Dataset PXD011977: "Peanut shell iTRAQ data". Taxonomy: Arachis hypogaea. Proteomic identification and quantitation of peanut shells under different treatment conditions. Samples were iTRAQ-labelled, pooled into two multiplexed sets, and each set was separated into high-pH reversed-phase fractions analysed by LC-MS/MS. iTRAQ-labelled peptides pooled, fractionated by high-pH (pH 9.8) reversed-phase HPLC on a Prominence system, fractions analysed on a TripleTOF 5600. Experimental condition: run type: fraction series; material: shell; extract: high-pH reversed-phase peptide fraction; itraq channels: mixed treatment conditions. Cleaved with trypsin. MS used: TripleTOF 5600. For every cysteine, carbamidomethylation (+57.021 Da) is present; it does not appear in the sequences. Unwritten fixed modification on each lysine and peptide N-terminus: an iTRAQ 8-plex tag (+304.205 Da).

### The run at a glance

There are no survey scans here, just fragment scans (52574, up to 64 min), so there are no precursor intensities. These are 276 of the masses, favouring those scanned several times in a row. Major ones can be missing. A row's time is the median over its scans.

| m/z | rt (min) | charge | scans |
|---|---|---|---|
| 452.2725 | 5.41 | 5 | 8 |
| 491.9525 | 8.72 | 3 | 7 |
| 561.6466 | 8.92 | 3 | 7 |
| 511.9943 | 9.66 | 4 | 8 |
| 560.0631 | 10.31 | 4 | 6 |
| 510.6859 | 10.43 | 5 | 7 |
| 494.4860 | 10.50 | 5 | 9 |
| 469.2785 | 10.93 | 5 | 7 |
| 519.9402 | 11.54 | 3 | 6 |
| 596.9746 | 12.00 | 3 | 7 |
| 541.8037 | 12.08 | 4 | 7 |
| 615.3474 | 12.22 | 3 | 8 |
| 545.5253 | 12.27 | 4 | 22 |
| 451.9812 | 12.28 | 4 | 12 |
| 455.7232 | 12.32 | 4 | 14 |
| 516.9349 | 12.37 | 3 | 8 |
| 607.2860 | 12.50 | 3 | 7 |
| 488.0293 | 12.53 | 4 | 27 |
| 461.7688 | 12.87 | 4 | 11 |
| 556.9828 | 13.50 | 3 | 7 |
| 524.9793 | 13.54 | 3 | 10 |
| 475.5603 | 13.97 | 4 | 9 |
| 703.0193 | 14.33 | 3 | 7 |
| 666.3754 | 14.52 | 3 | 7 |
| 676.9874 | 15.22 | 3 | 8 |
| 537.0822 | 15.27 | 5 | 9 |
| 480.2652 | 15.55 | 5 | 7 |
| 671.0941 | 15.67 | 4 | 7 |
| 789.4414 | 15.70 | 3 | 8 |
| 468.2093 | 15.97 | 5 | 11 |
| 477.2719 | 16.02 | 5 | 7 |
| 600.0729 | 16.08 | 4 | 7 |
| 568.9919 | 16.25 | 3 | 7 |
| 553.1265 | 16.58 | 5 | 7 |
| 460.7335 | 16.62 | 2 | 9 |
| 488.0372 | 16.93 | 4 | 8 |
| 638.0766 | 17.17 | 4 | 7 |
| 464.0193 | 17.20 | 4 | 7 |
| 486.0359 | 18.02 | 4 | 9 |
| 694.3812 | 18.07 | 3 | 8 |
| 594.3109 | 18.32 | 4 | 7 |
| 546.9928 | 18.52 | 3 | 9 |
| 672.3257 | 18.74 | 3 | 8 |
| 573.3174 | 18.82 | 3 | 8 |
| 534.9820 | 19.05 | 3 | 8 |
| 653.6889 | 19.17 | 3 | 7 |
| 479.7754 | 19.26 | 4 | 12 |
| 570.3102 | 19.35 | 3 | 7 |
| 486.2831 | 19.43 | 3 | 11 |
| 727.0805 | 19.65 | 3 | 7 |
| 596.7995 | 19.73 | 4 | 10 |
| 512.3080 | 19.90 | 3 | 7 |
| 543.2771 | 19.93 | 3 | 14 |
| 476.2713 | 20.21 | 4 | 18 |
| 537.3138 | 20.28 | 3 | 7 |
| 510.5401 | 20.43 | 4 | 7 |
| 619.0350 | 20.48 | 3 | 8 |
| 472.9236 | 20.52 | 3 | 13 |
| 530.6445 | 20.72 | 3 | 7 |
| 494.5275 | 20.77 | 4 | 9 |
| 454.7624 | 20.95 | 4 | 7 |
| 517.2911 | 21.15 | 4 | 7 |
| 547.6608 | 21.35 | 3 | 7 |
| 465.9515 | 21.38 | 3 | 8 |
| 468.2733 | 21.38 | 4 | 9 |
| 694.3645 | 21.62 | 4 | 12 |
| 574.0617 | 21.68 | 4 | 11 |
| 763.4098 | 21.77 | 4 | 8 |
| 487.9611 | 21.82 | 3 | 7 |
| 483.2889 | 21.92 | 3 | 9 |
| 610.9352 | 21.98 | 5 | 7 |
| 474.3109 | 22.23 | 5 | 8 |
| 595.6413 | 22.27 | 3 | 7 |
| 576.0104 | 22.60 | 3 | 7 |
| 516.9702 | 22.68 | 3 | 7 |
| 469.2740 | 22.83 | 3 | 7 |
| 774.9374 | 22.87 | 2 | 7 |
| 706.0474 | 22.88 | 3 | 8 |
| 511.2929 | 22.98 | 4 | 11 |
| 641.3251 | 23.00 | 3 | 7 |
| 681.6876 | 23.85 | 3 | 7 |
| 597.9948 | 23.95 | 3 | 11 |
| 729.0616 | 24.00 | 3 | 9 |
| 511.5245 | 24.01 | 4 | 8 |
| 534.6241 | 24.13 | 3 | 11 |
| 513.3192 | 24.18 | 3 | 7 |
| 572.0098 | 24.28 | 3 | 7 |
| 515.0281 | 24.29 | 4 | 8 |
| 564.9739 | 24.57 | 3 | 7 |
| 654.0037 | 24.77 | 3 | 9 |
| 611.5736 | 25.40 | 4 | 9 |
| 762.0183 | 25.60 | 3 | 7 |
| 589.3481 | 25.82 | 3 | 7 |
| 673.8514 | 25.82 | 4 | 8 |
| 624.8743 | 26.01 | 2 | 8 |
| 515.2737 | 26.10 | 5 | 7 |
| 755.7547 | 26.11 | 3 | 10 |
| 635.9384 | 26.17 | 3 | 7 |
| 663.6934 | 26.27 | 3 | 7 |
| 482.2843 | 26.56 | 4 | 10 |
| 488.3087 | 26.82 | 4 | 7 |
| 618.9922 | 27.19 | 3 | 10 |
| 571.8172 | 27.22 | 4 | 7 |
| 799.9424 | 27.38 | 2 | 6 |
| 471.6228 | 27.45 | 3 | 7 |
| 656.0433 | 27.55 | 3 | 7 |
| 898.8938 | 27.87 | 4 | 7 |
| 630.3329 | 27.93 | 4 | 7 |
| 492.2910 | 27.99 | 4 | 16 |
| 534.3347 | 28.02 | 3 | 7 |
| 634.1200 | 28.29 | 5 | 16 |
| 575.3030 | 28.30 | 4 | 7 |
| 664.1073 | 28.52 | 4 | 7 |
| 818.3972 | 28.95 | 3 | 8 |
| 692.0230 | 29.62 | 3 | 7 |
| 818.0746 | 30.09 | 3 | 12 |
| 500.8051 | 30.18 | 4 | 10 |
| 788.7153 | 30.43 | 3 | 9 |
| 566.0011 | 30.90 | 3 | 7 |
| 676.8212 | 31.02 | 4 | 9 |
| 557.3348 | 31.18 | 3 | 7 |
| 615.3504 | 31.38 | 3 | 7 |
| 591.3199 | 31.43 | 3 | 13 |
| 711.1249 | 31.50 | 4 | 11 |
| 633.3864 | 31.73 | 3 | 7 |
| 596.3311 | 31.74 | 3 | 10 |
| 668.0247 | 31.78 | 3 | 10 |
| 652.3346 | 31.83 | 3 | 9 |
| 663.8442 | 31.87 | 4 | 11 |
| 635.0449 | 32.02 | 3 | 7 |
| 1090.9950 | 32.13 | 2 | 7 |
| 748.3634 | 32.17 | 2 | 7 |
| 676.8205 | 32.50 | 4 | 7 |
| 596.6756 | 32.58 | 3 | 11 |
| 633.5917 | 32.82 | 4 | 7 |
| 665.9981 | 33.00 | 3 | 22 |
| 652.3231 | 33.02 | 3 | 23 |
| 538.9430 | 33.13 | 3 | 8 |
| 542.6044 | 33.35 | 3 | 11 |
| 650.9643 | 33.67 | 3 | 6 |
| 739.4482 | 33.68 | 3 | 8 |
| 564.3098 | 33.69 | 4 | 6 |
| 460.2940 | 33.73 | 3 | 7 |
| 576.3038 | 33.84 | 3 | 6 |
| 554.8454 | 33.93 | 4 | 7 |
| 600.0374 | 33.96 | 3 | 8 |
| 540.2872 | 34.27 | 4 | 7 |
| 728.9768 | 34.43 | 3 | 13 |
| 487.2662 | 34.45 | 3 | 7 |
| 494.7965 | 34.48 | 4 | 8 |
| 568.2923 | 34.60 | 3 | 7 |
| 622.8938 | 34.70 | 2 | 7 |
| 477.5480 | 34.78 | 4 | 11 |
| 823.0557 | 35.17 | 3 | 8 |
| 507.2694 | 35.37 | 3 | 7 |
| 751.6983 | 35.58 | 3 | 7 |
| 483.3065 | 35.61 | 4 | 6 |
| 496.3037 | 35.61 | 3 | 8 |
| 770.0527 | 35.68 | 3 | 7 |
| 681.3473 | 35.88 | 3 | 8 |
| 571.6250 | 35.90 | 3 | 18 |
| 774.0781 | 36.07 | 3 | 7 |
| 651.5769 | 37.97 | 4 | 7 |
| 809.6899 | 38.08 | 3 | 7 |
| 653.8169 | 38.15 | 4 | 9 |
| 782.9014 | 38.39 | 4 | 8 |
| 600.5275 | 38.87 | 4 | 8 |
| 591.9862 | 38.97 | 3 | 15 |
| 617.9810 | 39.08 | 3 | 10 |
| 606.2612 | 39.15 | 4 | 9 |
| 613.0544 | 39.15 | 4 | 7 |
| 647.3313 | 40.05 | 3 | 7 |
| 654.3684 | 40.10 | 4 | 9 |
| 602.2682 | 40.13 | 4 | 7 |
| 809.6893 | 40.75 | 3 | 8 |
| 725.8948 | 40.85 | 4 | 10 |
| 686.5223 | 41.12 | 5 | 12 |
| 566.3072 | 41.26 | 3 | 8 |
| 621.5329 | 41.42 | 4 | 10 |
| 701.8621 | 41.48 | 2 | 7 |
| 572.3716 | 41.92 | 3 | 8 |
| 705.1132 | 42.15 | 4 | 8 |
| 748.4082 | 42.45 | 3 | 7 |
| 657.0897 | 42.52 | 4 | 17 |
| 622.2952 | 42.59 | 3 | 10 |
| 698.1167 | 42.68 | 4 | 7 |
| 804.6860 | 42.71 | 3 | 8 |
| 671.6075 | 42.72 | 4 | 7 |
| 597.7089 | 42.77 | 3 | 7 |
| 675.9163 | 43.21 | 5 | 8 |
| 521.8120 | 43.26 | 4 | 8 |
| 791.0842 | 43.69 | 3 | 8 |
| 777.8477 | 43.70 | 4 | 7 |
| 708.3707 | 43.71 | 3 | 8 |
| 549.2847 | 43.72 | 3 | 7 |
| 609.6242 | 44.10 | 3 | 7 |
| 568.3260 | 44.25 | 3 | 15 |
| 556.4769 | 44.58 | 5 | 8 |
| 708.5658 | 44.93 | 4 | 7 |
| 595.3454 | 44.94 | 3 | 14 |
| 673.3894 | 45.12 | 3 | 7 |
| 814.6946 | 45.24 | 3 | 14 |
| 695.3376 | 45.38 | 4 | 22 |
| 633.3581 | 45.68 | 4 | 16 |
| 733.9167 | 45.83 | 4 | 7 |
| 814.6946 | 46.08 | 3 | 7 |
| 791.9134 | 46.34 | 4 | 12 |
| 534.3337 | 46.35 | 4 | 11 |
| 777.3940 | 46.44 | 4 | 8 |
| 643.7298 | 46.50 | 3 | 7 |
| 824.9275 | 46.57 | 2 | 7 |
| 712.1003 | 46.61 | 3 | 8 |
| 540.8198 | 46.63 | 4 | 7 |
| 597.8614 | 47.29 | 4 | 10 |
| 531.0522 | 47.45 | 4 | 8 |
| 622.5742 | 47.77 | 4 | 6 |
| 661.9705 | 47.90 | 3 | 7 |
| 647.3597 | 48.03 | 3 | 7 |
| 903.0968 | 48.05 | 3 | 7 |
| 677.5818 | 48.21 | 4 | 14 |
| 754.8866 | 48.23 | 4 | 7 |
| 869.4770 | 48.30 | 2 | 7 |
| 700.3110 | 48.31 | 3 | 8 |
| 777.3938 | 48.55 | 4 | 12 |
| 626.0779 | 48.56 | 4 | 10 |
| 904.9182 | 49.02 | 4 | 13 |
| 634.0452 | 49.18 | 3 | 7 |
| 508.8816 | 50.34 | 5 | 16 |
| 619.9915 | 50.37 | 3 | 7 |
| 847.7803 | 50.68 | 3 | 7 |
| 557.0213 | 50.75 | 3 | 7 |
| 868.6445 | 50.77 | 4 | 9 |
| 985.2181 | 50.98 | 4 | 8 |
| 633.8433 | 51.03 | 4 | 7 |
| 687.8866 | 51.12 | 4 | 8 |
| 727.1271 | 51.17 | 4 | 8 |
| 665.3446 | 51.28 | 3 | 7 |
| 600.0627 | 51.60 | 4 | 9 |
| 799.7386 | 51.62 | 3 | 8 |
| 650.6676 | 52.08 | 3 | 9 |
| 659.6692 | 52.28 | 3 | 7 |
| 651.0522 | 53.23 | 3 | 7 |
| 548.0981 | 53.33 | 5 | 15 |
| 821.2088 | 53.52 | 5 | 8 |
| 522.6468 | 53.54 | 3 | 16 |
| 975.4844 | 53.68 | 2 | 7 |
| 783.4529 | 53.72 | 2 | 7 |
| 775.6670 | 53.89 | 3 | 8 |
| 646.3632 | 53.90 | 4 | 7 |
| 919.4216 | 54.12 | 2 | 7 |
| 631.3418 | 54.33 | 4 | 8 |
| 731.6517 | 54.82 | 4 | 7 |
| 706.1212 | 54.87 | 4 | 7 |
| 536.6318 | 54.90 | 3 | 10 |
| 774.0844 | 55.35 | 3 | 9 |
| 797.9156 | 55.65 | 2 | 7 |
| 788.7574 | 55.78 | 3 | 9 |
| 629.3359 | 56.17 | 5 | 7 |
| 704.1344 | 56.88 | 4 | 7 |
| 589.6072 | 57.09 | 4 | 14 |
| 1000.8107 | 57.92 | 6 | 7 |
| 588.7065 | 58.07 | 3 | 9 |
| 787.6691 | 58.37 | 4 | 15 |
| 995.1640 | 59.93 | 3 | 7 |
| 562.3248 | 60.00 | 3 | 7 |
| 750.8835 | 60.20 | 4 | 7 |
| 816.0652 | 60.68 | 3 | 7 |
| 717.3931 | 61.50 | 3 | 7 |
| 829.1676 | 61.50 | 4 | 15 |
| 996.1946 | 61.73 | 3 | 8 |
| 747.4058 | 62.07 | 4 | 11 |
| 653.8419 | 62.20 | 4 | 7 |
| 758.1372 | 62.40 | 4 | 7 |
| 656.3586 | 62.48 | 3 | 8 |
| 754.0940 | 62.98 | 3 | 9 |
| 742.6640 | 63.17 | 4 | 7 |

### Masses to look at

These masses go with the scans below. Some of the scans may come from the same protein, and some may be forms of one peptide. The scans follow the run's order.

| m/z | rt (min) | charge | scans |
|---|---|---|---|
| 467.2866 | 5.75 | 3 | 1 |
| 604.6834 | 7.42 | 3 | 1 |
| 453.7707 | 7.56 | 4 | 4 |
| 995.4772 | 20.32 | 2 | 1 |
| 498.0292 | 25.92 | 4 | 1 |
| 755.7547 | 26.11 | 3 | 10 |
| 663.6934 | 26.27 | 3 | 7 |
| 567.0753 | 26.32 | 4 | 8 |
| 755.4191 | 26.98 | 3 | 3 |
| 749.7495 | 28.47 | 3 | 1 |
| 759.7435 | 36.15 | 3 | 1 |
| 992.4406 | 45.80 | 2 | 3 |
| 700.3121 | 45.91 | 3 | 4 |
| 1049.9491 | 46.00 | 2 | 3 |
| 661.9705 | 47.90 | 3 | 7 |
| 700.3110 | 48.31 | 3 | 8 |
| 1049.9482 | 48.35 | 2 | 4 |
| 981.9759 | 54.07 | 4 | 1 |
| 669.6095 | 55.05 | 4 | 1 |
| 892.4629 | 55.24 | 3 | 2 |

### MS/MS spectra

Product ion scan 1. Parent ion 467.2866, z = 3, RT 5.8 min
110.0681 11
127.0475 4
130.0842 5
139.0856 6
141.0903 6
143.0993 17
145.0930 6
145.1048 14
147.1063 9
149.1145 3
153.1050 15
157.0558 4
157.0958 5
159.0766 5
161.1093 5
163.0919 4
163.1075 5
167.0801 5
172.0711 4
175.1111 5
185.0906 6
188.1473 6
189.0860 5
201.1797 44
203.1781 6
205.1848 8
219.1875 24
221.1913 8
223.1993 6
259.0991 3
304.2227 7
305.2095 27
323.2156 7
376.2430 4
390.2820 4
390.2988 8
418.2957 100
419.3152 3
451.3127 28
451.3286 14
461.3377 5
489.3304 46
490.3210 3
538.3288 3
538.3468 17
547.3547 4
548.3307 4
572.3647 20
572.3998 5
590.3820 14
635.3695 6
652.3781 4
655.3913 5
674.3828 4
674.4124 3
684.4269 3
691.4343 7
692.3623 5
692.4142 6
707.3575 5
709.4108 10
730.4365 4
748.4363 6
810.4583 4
Ranking:
1. LATTGNSK 0.99
Ions assigned:
b1 418.2957
b2 489.3304
y1 451.3127
intact tag 305.2095
b3-H2O 572.3647
y2 538.3468
b3 590.3820
y4 709.4108
a1 390.2988
b4 691.4343
y3-NH3 635.3695
b5 748.4363
a2 461.3377
int(TG) 159.0766
b5-H2O 730.4365
int(GN) 172.0711
y5 810.4583
y3 652.3781

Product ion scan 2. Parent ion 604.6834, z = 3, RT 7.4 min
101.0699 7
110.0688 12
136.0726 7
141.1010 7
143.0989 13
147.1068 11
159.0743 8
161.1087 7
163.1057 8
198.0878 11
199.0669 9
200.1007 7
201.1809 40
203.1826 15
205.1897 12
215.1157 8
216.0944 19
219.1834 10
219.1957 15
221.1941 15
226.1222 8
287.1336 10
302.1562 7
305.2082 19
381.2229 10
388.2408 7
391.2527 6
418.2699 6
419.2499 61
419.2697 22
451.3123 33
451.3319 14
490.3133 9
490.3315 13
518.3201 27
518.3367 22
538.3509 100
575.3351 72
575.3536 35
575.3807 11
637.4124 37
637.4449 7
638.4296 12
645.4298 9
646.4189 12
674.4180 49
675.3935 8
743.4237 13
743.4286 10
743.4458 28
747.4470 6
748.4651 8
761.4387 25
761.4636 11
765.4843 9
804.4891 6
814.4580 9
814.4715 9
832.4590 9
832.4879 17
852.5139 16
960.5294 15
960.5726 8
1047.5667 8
Ranking:
1. NVGVSAQSQVSK 0.99
Ions assigned:
y2 538.3509
b1 419.2499
b4 674.4180
y3 637.4124
b3 575.3536
y1 451.3123
b2 518.3201
b5 761.4387
int(QS) 216.0944
intact tag 305.2082
b6 832.4879
y5 852.5139
b7 960.5294
a2 490.3315
a4 646.4189
int(QS-H2O) 198.0878
int(SAQ) 287.1336
b5-H2O 743.4286
b6-H2O 814.4715
y4 765.4843
b8 1047.5667
int(SA) 159.0743
y4-NH3 748.4651
int(AQ) 200.1007
immonium Q 101.0699
y4-H2O 747.4470
a1 391.2527

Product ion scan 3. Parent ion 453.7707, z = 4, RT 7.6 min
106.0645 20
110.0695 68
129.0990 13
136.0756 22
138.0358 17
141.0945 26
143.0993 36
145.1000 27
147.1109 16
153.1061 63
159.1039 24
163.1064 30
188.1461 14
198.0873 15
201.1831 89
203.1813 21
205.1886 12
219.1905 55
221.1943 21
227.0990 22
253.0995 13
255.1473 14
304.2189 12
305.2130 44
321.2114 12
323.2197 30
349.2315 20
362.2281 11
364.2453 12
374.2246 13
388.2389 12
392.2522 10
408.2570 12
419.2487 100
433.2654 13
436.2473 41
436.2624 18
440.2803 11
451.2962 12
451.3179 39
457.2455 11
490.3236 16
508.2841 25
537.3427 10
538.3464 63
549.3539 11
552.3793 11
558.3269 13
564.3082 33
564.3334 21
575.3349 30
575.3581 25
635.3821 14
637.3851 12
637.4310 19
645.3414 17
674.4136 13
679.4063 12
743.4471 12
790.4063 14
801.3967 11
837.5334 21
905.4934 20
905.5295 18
The same neutral mass as scan 2, in a different charge state and at about the same time. Recurring here: that scan's b1, b4, y1 and y2.
Ranking:
1. NVGVSAQSQVSK 0.99
Ions assigned:
b1 419.2487
y2 538.3464
intact tag 305.2130
y1 451.3179
b3 575.3349
y3 637.4310
a2 490.3236
b3-NH3 558.3269
b4 674.4136
b5-H2O 743.4471

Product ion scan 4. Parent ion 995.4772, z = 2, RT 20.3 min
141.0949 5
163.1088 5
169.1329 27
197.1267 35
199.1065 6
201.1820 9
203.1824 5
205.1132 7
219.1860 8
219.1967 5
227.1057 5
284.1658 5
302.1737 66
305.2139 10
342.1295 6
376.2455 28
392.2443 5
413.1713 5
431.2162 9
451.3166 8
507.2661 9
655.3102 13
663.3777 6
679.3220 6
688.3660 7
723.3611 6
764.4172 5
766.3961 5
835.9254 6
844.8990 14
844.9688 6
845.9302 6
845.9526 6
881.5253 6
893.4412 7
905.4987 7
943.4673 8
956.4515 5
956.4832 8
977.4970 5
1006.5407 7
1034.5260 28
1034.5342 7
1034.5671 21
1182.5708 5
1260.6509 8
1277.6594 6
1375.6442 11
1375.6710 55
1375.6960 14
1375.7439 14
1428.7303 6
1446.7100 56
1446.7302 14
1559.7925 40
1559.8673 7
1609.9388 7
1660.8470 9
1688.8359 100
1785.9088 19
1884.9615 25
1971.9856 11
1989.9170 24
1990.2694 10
Ranking:
1. SDRELEPEDALEPVS 0.99
Ions assigned:
b12 1688.8359
y3 302.1737
b10 1446.7100
b9 1375.6710
b11 1559.7925
b14 1884.9615
b13 1785.9088
intact tag 305.2139
a12 1660.8470
b2 507.2661
y4 431.2162
b8 1260.6509
b13^2+ 893.4412
b5 905.4987
b6 1034.5342
b3 663.3777
int(EP-CO) 199.1065
int(PED) 342.1295
b9-H2O^2+ 679.3220
b12-H2O^2+ 835.9254
int(PEDA) 413.1713
int(EP) 227.1057
y9 956.4515
b1 392.2443
y3-H2O 284.1658

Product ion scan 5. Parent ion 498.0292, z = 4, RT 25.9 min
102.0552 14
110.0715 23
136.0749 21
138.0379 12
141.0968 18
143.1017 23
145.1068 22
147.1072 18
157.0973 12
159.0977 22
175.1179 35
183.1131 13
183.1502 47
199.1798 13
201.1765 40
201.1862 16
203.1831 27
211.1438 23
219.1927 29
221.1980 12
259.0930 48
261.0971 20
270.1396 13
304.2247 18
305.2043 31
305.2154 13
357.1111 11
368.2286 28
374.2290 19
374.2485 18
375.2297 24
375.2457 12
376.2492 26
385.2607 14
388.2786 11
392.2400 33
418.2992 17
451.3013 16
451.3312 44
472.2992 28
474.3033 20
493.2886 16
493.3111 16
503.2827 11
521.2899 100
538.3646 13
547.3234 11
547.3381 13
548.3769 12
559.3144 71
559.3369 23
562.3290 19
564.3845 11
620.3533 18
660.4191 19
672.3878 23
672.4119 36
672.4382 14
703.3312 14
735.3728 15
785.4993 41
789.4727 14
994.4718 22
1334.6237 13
Ranking:
1. SEVDN(deam)GSPIIISSPLR 0.55
2. SEVDNGSPIIISSPLR at M+1 0.35
Either deamidation, or the instrument picked a heavier isotope.
Ions assigned, taking the likeliest candidate:
b2 521.2899
y5 559.3144
y7 785.4993
y6 672.4119
y1 175.1179
b1 392.2400
y3-NH3 368.2286
b7 994.4718
b3 620.3533
a2 493.2886
b4 735.3728
immonium E 102.0552
y3 385.2607
intact tag 305.2154
b2-H2O 503.2827

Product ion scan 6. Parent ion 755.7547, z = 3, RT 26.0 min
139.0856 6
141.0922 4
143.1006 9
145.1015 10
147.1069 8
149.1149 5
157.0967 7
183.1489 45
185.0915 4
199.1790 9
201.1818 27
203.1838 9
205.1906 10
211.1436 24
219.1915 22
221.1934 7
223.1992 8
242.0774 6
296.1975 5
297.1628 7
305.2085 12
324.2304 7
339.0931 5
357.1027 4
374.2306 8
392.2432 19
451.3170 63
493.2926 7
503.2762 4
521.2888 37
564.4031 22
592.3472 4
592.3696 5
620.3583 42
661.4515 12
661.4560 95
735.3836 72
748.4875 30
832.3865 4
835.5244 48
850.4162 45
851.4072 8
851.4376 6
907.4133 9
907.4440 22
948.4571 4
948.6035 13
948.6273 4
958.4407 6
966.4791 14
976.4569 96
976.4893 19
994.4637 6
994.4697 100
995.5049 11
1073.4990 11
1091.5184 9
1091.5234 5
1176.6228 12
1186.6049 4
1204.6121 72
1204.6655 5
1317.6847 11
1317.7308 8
Ranking:
1. SEVDN(deam)GSPIIISSPLK 0.99
Ions assigned:
b7-H2O 976.4569
y3 661.4560
b4 735.3836
b9 1204.6121
y1 451.3170
y5 835.5244
int(PI-CO) 183.1489
b5 850.4162
b3 620.3583
b2 521.2888
y4 748.4875
int(PI) 211.1436
y2 564.4031
b1 392.2432
y6 948.6035
b10 1317.6847
b8-H2O 1073.4990
b8 1091.5184
a2 493.2926
int(PII) 324.2304
int(SP-CO) 157.0967
b7 994.4637
int(SP) 185.0915
b2-H2O 503.2762

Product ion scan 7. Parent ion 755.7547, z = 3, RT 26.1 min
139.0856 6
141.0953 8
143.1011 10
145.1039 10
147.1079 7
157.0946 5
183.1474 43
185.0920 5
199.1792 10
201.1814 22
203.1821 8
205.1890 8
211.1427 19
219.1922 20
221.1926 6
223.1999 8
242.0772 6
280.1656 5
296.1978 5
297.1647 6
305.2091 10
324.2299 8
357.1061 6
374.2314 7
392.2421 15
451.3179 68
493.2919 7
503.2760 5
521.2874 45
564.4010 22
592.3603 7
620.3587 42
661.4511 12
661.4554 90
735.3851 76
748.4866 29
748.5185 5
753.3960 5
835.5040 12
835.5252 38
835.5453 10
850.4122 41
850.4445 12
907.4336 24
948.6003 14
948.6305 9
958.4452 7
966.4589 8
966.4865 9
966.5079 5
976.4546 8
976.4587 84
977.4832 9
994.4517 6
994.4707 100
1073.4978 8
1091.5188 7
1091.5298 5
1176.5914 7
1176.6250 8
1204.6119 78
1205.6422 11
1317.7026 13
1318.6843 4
The same precursor as scan 6 and at about the same time. Shared peaks include scan 6's b9, b10, y1, y2, y3, y4, y5 and y6.
Ranking:
1. SEVDN(deam)GSPIIISSPLK 0.99
Ions assigned:
b7 994.4707
y3 661.4554
b9 1204.6119
b4 735.3851
y1 451.3179
b2 521.2874
b3 620.3587
b5 850.4122
y5 835.5252
y4 748.4866
b6 907.4336
y2 564.4010
int(PI) 211.1427
b1 392.2421
y6 948.6003
b10 1317.7026
b8-H2O 1073.4978
b7-H2O 976.4546
int(PII) 324.2299
a3 592.3603
b8 1091.5188
a2 493.2919
int(SP) 185.0920
b2-H2O 503.2760

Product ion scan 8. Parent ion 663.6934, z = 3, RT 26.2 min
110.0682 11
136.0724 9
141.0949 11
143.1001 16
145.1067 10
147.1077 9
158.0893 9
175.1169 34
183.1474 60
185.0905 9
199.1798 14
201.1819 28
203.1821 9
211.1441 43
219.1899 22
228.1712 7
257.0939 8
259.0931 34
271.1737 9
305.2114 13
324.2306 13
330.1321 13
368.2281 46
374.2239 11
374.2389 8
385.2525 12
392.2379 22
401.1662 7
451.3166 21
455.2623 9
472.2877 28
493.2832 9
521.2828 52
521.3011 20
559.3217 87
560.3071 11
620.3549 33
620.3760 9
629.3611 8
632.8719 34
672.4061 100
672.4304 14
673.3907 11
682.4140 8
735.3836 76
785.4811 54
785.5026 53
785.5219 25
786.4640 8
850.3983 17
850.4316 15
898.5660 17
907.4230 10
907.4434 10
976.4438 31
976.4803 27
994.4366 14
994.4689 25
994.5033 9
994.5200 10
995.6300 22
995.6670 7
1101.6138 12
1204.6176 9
Ranking:
1. SEVDN(deam)GSPIIISSPLR 0.99
Ions assigned:
y6 672.4061
y5 559.3217
b4 735.3836
int(PI-CO) 183.1474
y7 785.4811
b2 521.2828
y3-NH3 368.2281
int(PI) 211.1441
y1 175.1169
b3 620.3549
b7-H2O 976.4438
y4 472.2877
b7 994.4689
b1 392.2379
y9 995.6300
b5 850.3983
y8 898.5660
intact tag 305.2114
y3 385.2525
b6 907.4230
b9 1204.6176
y1-NH3 158.0893
int(SP) 185.0905
y4-NH3 455.2623
y2-NH3 271.1737
a2 493.2832

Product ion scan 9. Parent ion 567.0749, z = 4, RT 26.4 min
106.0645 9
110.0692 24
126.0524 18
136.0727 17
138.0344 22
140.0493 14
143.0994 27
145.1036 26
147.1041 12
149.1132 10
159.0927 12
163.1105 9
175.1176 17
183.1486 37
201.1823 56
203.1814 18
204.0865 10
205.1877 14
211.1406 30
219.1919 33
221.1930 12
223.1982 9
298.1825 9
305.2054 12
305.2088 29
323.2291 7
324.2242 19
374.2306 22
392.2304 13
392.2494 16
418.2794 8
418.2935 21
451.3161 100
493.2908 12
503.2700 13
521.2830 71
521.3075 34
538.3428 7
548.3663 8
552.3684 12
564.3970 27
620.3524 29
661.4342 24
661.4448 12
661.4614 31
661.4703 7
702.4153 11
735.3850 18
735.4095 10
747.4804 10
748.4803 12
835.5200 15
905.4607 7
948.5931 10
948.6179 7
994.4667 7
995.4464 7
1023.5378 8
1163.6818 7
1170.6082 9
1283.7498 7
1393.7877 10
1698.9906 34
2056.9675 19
The same neutral mass as scan 6, at another charge and at about the same time. The peaks in common include scan 6's b4, b7, y1, y2, y3, y4, y5 and y6.
Ranking:
1. SEVDN(deam)GSPIIISSPLK 0.80
2. SEVDNGSPIIISSPLK at M+1 0.10
Either deamidation, or the instrument picked a heavier isotope.
Ions assigned, taking the likeliest candidate:
y1 451.3161
b2 521.2830
y3 661.4614
b3 620.3524
intact tag 305.2088
y2 564.3970
int(PII) 324.2242
b4 735.3850
b1 392.2494
y5 835.5200
b2-H2O 503.2700
y4 748.4803
a2 493.2908
y6 948.5931
b7 994.4667

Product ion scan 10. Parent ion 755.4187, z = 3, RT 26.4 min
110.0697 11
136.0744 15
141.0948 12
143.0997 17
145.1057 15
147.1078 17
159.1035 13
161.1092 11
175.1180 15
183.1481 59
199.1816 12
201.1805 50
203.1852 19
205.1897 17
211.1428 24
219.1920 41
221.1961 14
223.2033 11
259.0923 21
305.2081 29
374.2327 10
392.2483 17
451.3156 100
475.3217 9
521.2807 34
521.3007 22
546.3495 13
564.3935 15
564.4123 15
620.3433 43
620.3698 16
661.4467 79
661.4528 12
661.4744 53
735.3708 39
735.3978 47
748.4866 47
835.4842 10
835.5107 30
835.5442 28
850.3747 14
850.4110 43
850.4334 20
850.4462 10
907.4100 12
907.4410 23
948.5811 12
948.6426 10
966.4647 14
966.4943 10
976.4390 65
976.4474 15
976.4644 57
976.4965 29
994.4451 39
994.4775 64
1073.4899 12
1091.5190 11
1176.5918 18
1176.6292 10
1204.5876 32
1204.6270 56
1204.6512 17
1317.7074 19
Relative to scan 6, this peptide measures about 1.01 Da lighter. The peaks in common include that scan's b2, b3, b4, y1, y2, y3, y4 and y5.
Ranking:
1. SEVDNGSPIIISSPLK 0.99
Ions assigned:
y1 451.3156
y4 748.4866
b3 620.3433
b4 735.3708
b2 521.2807
y5 835.5107
intact tag 305.2081
b1 392.2483
y2 564.3935
b7-NH3 976.4474
y3 661.4528
y6 948.5811
b8-NH3 1073.4899

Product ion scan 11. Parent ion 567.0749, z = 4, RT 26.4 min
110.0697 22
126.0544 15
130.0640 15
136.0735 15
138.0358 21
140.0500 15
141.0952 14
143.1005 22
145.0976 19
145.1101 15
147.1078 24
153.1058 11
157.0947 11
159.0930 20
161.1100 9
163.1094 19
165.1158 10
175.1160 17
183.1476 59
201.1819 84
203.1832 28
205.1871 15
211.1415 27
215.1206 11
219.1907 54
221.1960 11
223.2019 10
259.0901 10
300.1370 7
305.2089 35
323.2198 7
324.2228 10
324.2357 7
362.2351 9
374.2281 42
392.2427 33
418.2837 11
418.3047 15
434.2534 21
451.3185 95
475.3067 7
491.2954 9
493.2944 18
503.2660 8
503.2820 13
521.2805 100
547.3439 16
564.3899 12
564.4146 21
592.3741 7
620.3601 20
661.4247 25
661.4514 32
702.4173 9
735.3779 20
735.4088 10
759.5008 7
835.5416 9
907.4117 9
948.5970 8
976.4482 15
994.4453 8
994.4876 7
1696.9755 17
The same neutral mass as scan 6, at another charge and at about the same time. Shared peaks include scan 6's b2, b3, b4, b7, y1, y2, y3 and y6.
Ranking:
1. SEVDN(deam)GSPIIISSPLK 0.90
Ions assigned:
b2 521.2805
y1 451.3185
intact tag 305.2089
b1 392.2427
y3 661.4514
b4 735.3779
b3 620.3601
a2 493.2944
b7-H2O 976.4482
b2-H2O 503.2820
y2 564.3899
b6 907.4117
y6 948.5970
b7 994.4453

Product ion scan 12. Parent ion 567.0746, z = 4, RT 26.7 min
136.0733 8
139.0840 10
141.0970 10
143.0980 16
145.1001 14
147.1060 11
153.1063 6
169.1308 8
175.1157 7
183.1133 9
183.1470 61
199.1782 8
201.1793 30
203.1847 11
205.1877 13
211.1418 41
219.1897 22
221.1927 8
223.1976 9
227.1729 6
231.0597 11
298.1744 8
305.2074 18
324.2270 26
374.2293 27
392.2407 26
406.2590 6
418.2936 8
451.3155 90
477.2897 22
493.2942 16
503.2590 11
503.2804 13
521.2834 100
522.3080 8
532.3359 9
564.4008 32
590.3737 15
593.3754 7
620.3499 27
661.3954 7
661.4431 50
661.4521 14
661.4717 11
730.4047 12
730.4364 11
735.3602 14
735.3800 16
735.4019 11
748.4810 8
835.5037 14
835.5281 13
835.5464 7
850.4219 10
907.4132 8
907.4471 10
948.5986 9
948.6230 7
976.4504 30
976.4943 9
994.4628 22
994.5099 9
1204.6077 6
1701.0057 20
Same precursor as scan 11 and at about the same time. Recurring here: that scan's b2, b3, b4, b7, y1, y2, y3 and y6.
Ranking:
1. SEVDN(deam)GSPIIISSPLK 0.95
Ions assigned:
b2 521.2834
y1 451.3155
y2 564.4008
b7-H2O 976.4504
b3 620.3499
b1 392.2407
int(PII) 324.2270
b7 994.4628
b4 735.3800
a2 493.2942
y3 661.4521
y5 835.5281
b2-H2O 503.2804
b5 850.4219
b6 907.4471
y6 948.5986
int(SPI) 298.1744
y4 748.4810
b9 1204.6077

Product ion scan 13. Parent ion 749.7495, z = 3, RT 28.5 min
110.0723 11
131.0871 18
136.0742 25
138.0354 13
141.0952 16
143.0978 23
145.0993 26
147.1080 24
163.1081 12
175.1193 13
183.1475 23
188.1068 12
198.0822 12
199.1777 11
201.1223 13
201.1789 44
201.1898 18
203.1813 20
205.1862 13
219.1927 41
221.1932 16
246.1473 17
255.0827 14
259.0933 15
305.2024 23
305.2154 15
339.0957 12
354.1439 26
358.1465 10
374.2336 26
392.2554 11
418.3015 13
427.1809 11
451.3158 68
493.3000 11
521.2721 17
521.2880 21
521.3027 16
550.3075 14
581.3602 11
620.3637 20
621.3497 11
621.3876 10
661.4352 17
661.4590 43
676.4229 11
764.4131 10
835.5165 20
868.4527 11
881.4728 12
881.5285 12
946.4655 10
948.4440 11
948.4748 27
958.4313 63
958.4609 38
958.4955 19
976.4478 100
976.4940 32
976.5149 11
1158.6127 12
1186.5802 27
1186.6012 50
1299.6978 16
Compared with scan 10, this peptide measures about 17.01 Da lighter. The peaks in common include scan 10's b2, y1, y3 and y5.
Ranking:
1. SEVDN(-nh3)GSPIIISSPLK 0.65
Ions assigned:
b7 976.4478
y1 451.3158
b7-H2O 958.4313
y3 661.4590
b9 1186.5802
b2 521.2880
b3 620.3637
y5 835.5165
b10 1299.6978
a2 493.3000

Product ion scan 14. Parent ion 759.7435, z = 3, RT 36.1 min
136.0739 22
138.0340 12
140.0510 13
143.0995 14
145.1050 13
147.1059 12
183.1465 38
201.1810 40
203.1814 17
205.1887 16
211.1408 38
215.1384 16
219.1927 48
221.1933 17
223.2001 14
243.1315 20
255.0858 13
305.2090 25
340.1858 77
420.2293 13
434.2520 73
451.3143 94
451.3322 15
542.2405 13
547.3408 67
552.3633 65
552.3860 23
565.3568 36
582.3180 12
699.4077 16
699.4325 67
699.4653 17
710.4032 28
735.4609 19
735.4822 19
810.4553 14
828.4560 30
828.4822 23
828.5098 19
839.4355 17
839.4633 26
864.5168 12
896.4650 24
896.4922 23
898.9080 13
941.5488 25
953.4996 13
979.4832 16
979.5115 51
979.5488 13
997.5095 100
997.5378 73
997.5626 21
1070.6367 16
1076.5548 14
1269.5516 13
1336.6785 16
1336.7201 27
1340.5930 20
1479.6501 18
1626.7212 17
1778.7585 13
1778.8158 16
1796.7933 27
Ranking:
1. EIYEGTPLEIEFTK 0.99
Ions assigned:
b6 997.5095
y1 451.3143
int(PLE) 340.1858
b1 434.2520
y3 699.4325
b2 547.3408
y2 552.3633
b6-H2O 979.5115
b3 710.4032
y5 941.5488
intact tag 305.2090
b5 896.4650
y4 828.4822
immonium Y 136.0739
b4 839.4355
b9 1336.6785
b7-H2O 1076.5548
y4-H2O 810.4553

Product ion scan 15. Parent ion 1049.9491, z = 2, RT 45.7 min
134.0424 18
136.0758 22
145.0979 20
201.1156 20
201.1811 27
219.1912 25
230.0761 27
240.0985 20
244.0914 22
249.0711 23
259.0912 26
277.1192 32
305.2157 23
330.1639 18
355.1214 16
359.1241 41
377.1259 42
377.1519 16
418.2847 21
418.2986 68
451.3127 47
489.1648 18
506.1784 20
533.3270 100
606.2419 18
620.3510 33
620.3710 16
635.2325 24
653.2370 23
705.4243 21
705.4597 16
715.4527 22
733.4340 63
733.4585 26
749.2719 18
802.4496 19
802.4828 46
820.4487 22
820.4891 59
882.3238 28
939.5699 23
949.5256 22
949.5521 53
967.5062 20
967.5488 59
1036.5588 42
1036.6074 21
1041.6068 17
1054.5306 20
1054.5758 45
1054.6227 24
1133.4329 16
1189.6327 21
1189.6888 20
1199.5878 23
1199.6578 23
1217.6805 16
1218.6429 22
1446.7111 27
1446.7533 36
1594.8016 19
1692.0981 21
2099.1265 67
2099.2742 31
Ranking:
1. LDSLSFSYNNFEEDD 0.99
Ions assigned:
b2 533.3270
b1 418.2986
b4 733.4340
b6 967.5488
b7 1054.5758
b7-H2O 1036.5588
b3 620.3510
y7 882.3238
y2 249.0711
intact tag 305.2157
b6-H2O 949.5256
immonium Y 136.0758
b5-H2O 802.4496
y1 134.0424

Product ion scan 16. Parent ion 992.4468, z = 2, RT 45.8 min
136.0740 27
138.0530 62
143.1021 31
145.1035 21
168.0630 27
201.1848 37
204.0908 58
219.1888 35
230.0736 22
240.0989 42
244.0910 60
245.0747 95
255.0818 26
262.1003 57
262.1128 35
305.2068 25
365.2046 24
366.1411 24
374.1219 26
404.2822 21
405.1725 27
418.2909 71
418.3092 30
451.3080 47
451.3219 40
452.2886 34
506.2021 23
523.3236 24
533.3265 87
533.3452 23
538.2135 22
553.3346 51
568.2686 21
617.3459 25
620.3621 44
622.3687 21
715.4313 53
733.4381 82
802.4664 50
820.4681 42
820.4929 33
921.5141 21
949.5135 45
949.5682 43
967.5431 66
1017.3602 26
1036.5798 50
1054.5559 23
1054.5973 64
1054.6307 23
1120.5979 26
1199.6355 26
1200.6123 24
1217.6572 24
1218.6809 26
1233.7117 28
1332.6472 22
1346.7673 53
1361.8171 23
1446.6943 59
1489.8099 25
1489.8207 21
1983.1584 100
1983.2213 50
Relative to scan 15, the neutral mass is about 115.00 Da lighter. Shared peaks include scan 15's b1, b2, b3, b4, b6 and b7.
Ranking:
1. LDSLSFSYNNFEED 0.99
Ions assigned:
y2-H2O 245.0747
b2 533.3265
b4 733.4381
b1 418.2909
b6 967.5431
b4-H2O 715.4313
b7-H2O 1036.5798
b5-H2O 802.4664
b6-H2O 949.5135
b3 620.3621
b5 820.4681
immonium Y 136.0740
b8-H2O 1199.6355
y8 1017.3602
y3-H2O 374.1219
b8 1217.6572
b7 1054.5559

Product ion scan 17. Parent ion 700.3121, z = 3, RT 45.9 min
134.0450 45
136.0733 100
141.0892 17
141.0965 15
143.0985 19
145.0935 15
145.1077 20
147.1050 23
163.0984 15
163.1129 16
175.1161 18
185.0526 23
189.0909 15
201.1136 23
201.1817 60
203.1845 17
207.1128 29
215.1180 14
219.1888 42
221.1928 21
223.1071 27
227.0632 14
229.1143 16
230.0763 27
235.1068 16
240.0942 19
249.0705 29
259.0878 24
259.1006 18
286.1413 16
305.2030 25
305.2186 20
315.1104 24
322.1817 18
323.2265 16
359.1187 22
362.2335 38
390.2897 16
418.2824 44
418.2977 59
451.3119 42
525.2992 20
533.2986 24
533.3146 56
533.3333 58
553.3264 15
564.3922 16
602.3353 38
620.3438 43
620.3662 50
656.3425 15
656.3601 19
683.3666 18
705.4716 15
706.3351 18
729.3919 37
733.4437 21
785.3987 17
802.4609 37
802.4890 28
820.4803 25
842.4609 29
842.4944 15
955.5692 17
The same neutral mass as scan 15, in a different charge state and at about the same time. Recurring here: scan 15's b1, b2, b3, b4, y1 and y2.
Ranking:
1. LDSLSFSYNNFEEDD 0.99
Ions assigned:
immonium Y 136.0733
b1 418.2977
b2 533.3146
b3 620.3662
y1 134.0450
b3-H2O 602.3353
b5-H2O 802.4609
y2 249.0705
b5 820.4803
b4 733.4437

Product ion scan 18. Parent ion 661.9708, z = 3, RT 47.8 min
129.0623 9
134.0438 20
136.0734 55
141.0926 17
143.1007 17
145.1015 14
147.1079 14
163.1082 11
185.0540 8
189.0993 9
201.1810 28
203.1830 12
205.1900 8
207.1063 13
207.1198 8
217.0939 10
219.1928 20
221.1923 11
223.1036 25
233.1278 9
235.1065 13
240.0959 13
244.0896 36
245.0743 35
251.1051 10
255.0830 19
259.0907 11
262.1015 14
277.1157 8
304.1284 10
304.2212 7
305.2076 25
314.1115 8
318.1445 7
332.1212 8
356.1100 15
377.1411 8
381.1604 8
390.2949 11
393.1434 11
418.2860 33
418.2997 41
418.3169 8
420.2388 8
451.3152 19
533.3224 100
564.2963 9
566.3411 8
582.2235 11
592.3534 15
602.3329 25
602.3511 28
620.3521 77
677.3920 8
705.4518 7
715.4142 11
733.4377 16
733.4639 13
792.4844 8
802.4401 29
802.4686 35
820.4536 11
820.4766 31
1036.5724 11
Same neutral mass as scan 16, at another charge, but 2 min later. Shared peaks include that scan's b1, b2, b3, b4 and b5.
Ranking:
1. LDSLSFSYNNFEED 0.80
Ions assigned:
b2 533.3224
b3 620.3521
immonium Y 136.0734
b1 418.2997
y2-H2O 245.0743
b5-H2O 802.4686
b5 820.4766
b3-H2O 602.3511
y1 134.0438
b4 733.4377
a3 592.3534
int(SF) 235.1065
a1 390.2949
int(EE) 259.0907
b7-H2O 1036.5724
int(FE) 277.1157

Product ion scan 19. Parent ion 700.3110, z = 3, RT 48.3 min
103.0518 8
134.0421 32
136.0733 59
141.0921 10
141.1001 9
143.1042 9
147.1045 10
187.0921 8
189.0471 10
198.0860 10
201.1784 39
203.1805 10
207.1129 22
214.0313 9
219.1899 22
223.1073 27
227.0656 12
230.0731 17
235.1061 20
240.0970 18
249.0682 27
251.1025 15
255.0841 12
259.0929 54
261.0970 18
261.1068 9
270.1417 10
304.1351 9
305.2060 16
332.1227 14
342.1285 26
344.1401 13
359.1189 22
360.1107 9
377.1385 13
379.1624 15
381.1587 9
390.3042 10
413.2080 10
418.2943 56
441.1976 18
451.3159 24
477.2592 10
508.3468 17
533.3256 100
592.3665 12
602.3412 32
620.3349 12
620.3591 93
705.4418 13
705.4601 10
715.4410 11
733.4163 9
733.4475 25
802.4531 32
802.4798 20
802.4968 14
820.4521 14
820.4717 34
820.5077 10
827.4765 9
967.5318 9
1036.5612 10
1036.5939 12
Same precursor as scan 17, but 2 min later. The peaks in common include that scan's b1, b2, b3, b4, b5 and y2.
Ranking:
1. LDSLSFSYNNFEEDD 0.99
Ions assigned:
b2 533.3256
b3 620.3591
immonium Y 136.0733
b1 418.2943
int(EE) 259.0929
b5 820.4717
b5-H2O 802.4531
b3-H2O 602.3412
y2 249.0682
int(SY-CO) 223.1073
b4 733.4475
int(SF-CO) 207.1129
int(SF) 235.1061
int(SY) 251.1025
a4 705.4418
a3 592.3665
b4-H2O 715.4410
b7-H2O 1036.5612
a1 390.3042
y3-H2O 360.1107
b6 967.5318

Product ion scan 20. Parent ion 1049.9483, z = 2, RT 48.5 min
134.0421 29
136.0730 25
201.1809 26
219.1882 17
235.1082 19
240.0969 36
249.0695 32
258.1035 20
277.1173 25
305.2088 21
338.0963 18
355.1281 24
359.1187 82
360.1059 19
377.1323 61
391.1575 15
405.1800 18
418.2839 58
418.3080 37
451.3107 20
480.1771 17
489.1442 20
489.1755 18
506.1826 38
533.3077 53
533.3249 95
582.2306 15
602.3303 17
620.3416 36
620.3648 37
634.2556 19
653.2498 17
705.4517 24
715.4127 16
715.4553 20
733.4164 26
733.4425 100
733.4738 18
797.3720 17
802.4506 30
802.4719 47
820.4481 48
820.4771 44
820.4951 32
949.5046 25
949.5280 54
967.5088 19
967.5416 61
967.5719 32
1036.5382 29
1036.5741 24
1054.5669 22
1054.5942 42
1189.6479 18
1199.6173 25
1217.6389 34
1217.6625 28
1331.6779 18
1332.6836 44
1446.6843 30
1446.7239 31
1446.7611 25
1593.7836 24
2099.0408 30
Same precursor as scan 15, but 3 min later. The peaks in common include that scan's b2, b3, b4, b6, b7 and y2.
Ranking:
1. LDSLSFSYNNFEEDD 0.99
Ions assigned:
b4 733.4425
b2 533.3249
b6 967.5416
b6-H2O 949.5280
b5 820.4771
b3 620.3648
b8 1217.6389
y2 249.0695
b5-H2O 802.4506
b8-H2O 1199.6173
immonium Y 136.0730
b7-H2O 1036.5741
b7 1054.5669
y4-H2O 489.1442
y3-H2O 360.1059
a8 1189.6479
b9 1331.6779

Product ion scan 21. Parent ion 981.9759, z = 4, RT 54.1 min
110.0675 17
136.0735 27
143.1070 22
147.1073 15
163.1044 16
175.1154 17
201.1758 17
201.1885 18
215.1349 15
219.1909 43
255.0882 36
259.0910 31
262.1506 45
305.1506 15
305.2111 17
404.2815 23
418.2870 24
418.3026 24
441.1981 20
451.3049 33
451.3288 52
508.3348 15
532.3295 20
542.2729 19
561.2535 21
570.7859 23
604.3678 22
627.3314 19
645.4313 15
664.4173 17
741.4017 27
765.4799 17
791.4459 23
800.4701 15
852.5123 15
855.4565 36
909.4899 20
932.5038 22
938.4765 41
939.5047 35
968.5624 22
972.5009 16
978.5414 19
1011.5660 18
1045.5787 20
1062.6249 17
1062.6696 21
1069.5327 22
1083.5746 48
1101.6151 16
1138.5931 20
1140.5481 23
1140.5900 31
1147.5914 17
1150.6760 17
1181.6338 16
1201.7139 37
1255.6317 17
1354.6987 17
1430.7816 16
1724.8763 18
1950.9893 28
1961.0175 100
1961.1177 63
Ranking:
1. VSGENFMALTGSM(ox)PDVESWSASVSSPLSSNVK 0.60
Ions assigned:
b6 938.4765
y19^2+ 1140.5900
y16-H2O 1950.9893
b8 1140.5481
b1 404.2815
b7 1069.5327
b10 1354.6987
intact tag 305.2111
y3 664.4173

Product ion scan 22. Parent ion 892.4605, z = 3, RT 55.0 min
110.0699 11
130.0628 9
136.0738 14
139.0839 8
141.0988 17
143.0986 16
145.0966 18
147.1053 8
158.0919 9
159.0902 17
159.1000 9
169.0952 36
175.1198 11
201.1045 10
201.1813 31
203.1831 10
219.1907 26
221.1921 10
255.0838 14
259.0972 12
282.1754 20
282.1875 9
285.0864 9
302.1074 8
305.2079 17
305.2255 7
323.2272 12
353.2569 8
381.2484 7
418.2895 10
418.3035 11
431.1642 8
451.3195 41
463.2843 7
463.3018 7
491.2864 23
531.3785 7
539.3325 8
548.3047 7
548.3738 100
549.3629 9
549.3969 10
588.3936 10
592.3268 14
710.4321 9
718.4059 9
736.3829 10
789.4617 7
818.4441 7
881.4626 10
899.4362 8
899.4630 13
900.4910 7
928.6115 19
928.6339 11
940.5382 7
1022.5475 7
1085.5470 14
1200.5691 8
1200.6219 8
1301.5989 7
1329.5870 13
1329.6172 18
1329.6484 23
Ranking:
1. WTGSYWDEFASLPAIVPK 0.99
Ions assigned:
y2 548.3738
y1 451.3195
b1 491.2864
y6 928.6115
b8 1329.6172
immonium W 159.0902
b6 1085.5470
immonium Y 136.0738
b5 899.4630
b4 736.3829
b5-H2O 881.4626
b7 1200.5691
a1 463.3018
int(PAIV) 381.2484

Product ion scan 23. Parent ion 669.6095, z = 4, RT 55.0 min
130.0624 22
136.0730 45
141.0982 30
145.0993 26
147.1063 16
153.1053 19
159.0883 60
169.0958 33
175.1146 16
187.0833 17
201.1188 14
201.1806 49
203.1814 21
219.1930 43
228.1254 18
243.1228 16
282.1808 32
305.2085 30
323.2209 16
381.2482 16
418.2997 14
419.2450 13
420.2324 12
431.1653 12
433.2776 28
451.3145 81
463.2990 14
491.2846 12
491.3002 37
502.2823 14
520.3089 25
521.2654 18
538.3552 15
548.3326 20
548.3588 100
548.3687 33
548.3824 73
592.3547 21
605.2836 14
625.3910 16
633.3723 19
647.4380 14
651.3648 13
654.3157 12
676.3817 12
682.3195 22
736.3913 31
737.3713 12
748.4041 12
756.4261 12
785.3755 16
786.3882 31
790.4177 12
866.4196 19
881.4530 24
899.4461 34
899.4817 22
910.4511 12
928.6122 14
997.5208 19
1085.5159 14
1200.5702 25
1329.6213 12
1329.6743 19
The same neutral mass as scan 22, in a different charge state and at about the same time. The peaks in common include that scan's b1, b4, b5, b7, b8, y1, y2 and y6.
Ranking:
1. WTGSYWDEFASLPAIVPK 0.99
Ions assigned:
y1 451.3145
immonium Y 136.0730
b5 899.4461
y2 548.3687
int(LPA) 282.1808
b4 736.3913
b7 1200.5702
b5-H2O 881.4530
int(PAIV) 381.2482
a1 463.2990
y6 928.6122
y3 647.4380
b6 1085.5159
b1 491.2846
b8 1329.6213

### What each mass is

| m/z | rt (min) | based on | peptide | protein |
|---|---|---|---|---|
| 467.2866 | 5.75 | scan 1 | LATTGNSK | Uncharacterized protein (A0A444YYD4) |
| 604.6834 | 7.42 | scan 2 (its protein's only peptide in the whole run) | NVGVSAQSQVSK | C2H2-type domain-containing protein (A0A444YCD8) (rests on one peptide) |
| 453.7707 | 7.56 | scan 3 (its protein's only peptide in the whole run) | NVGVSAQSQVSK | C2H2-type domain-containing protein (A0A444YCD8) (rests on one peptide) |
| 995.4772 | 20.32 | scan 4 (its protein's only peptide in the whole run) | SDRELEPEDALEPVS | Carbohydrate kinase PfkB domain-containing protein (A0A444YQN3) (rests on one peptide) |
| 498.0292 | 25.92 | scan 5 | SEVDN(deam)GSPIIISSPLR (uncertain) | Kunitz-type trypsin inhibitor (A0A444XDS8) |
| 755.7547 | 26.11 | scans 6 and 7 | SEVDN(deam)GSPIIISSPLK | a variant or close relative of Kunitz-type trypsin inhibitor (A0A444XDS8) |
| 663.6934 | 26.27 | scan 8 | SEVDN(deam)GSPIIISSPLR | Kunitz-type trypsin inhibitor (A0A444XDS8) |
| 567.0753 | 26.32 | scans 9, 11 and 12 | SEVDN(deam)GSPIIISSPLK | a variant or close relative of Kunitz-type trypsin inhibitor (A0A444XDS8) |
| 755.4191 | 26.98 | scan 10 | SEVDNGSPIIISSPLK | a variant or close relative of Kunitz-type trypsin inhibitor (A0A444XDS8) |
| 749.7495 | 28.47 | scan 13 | SEVDN(-nh3)GSPIIISSPLK (uncertain) | a variant or close relative of Kunitz-type trypsin inhibitor (A0A444XDS8), if the peptide is right |
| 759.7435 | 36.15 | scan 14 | EIYEGTPLEIEFTK | Uncharacterized protein (A0A444YYD4) |
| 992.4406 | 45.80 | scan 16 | LDSLSFSYNNFEED | Antifungal protein 1 (P86920) |
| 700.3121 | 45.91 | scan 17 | LDSLSFSYNNFEEDD | Antifungal protein 1 (P86920) |
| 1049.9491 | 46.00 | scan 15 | LDSLSFSYNNFEEDD | Antifungal protein 1 (P86920) |
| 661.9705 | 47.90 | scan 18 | LDSLSFSYNNFEED (uncertain) | Antifungal protein 1 (P86920), if the peptide is right |
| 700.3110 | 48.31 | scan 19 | LDSLSFSYNNFEEDD | Antifungal protein 1 (P86920) |
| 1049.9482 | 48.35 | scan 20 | LDSLSFSYNNFEEDD | Antifungal protein 1 (P86920) |
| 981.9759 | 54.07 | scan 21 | VSGENFMALTGSM(ox)PDVESWSASVSSPLSSNVK (uncertain) | PABS domain-containing protein (A0A445CF80), if the peptide is right |
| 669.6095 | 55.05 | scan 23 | WTGSYWDEFASLPAIVPK | PABS domain-containing protein (A0A445CF80) |
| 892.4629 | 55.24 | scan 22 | WTGSYWDEFASLPAIVPK | PABS domain-containing protein (A0A445CF80) |

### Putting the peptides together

- Scans 1 and 14: 2 peptides of Uncharacterized protein (Ahy_B05g074262, A0A444YYD4). These scans cover residues 52-59 and 88-101 of its 359 residues.
- Scans 5, 6, 7, 8, 9, 10, 11 and 12: 2 peptides of Kunitz-type trypsin inhibitor (Ahy_B09g095435, A0A444XDS8) or of its close relatives. Scan 13 may belong here too.
- Scans 15, 16, 17, 19 and 20: 2 peptides of Antifungal protein 1 (P86920). These scans cover residues 1-15 of its 15 residues. Scan 18 may belong here too.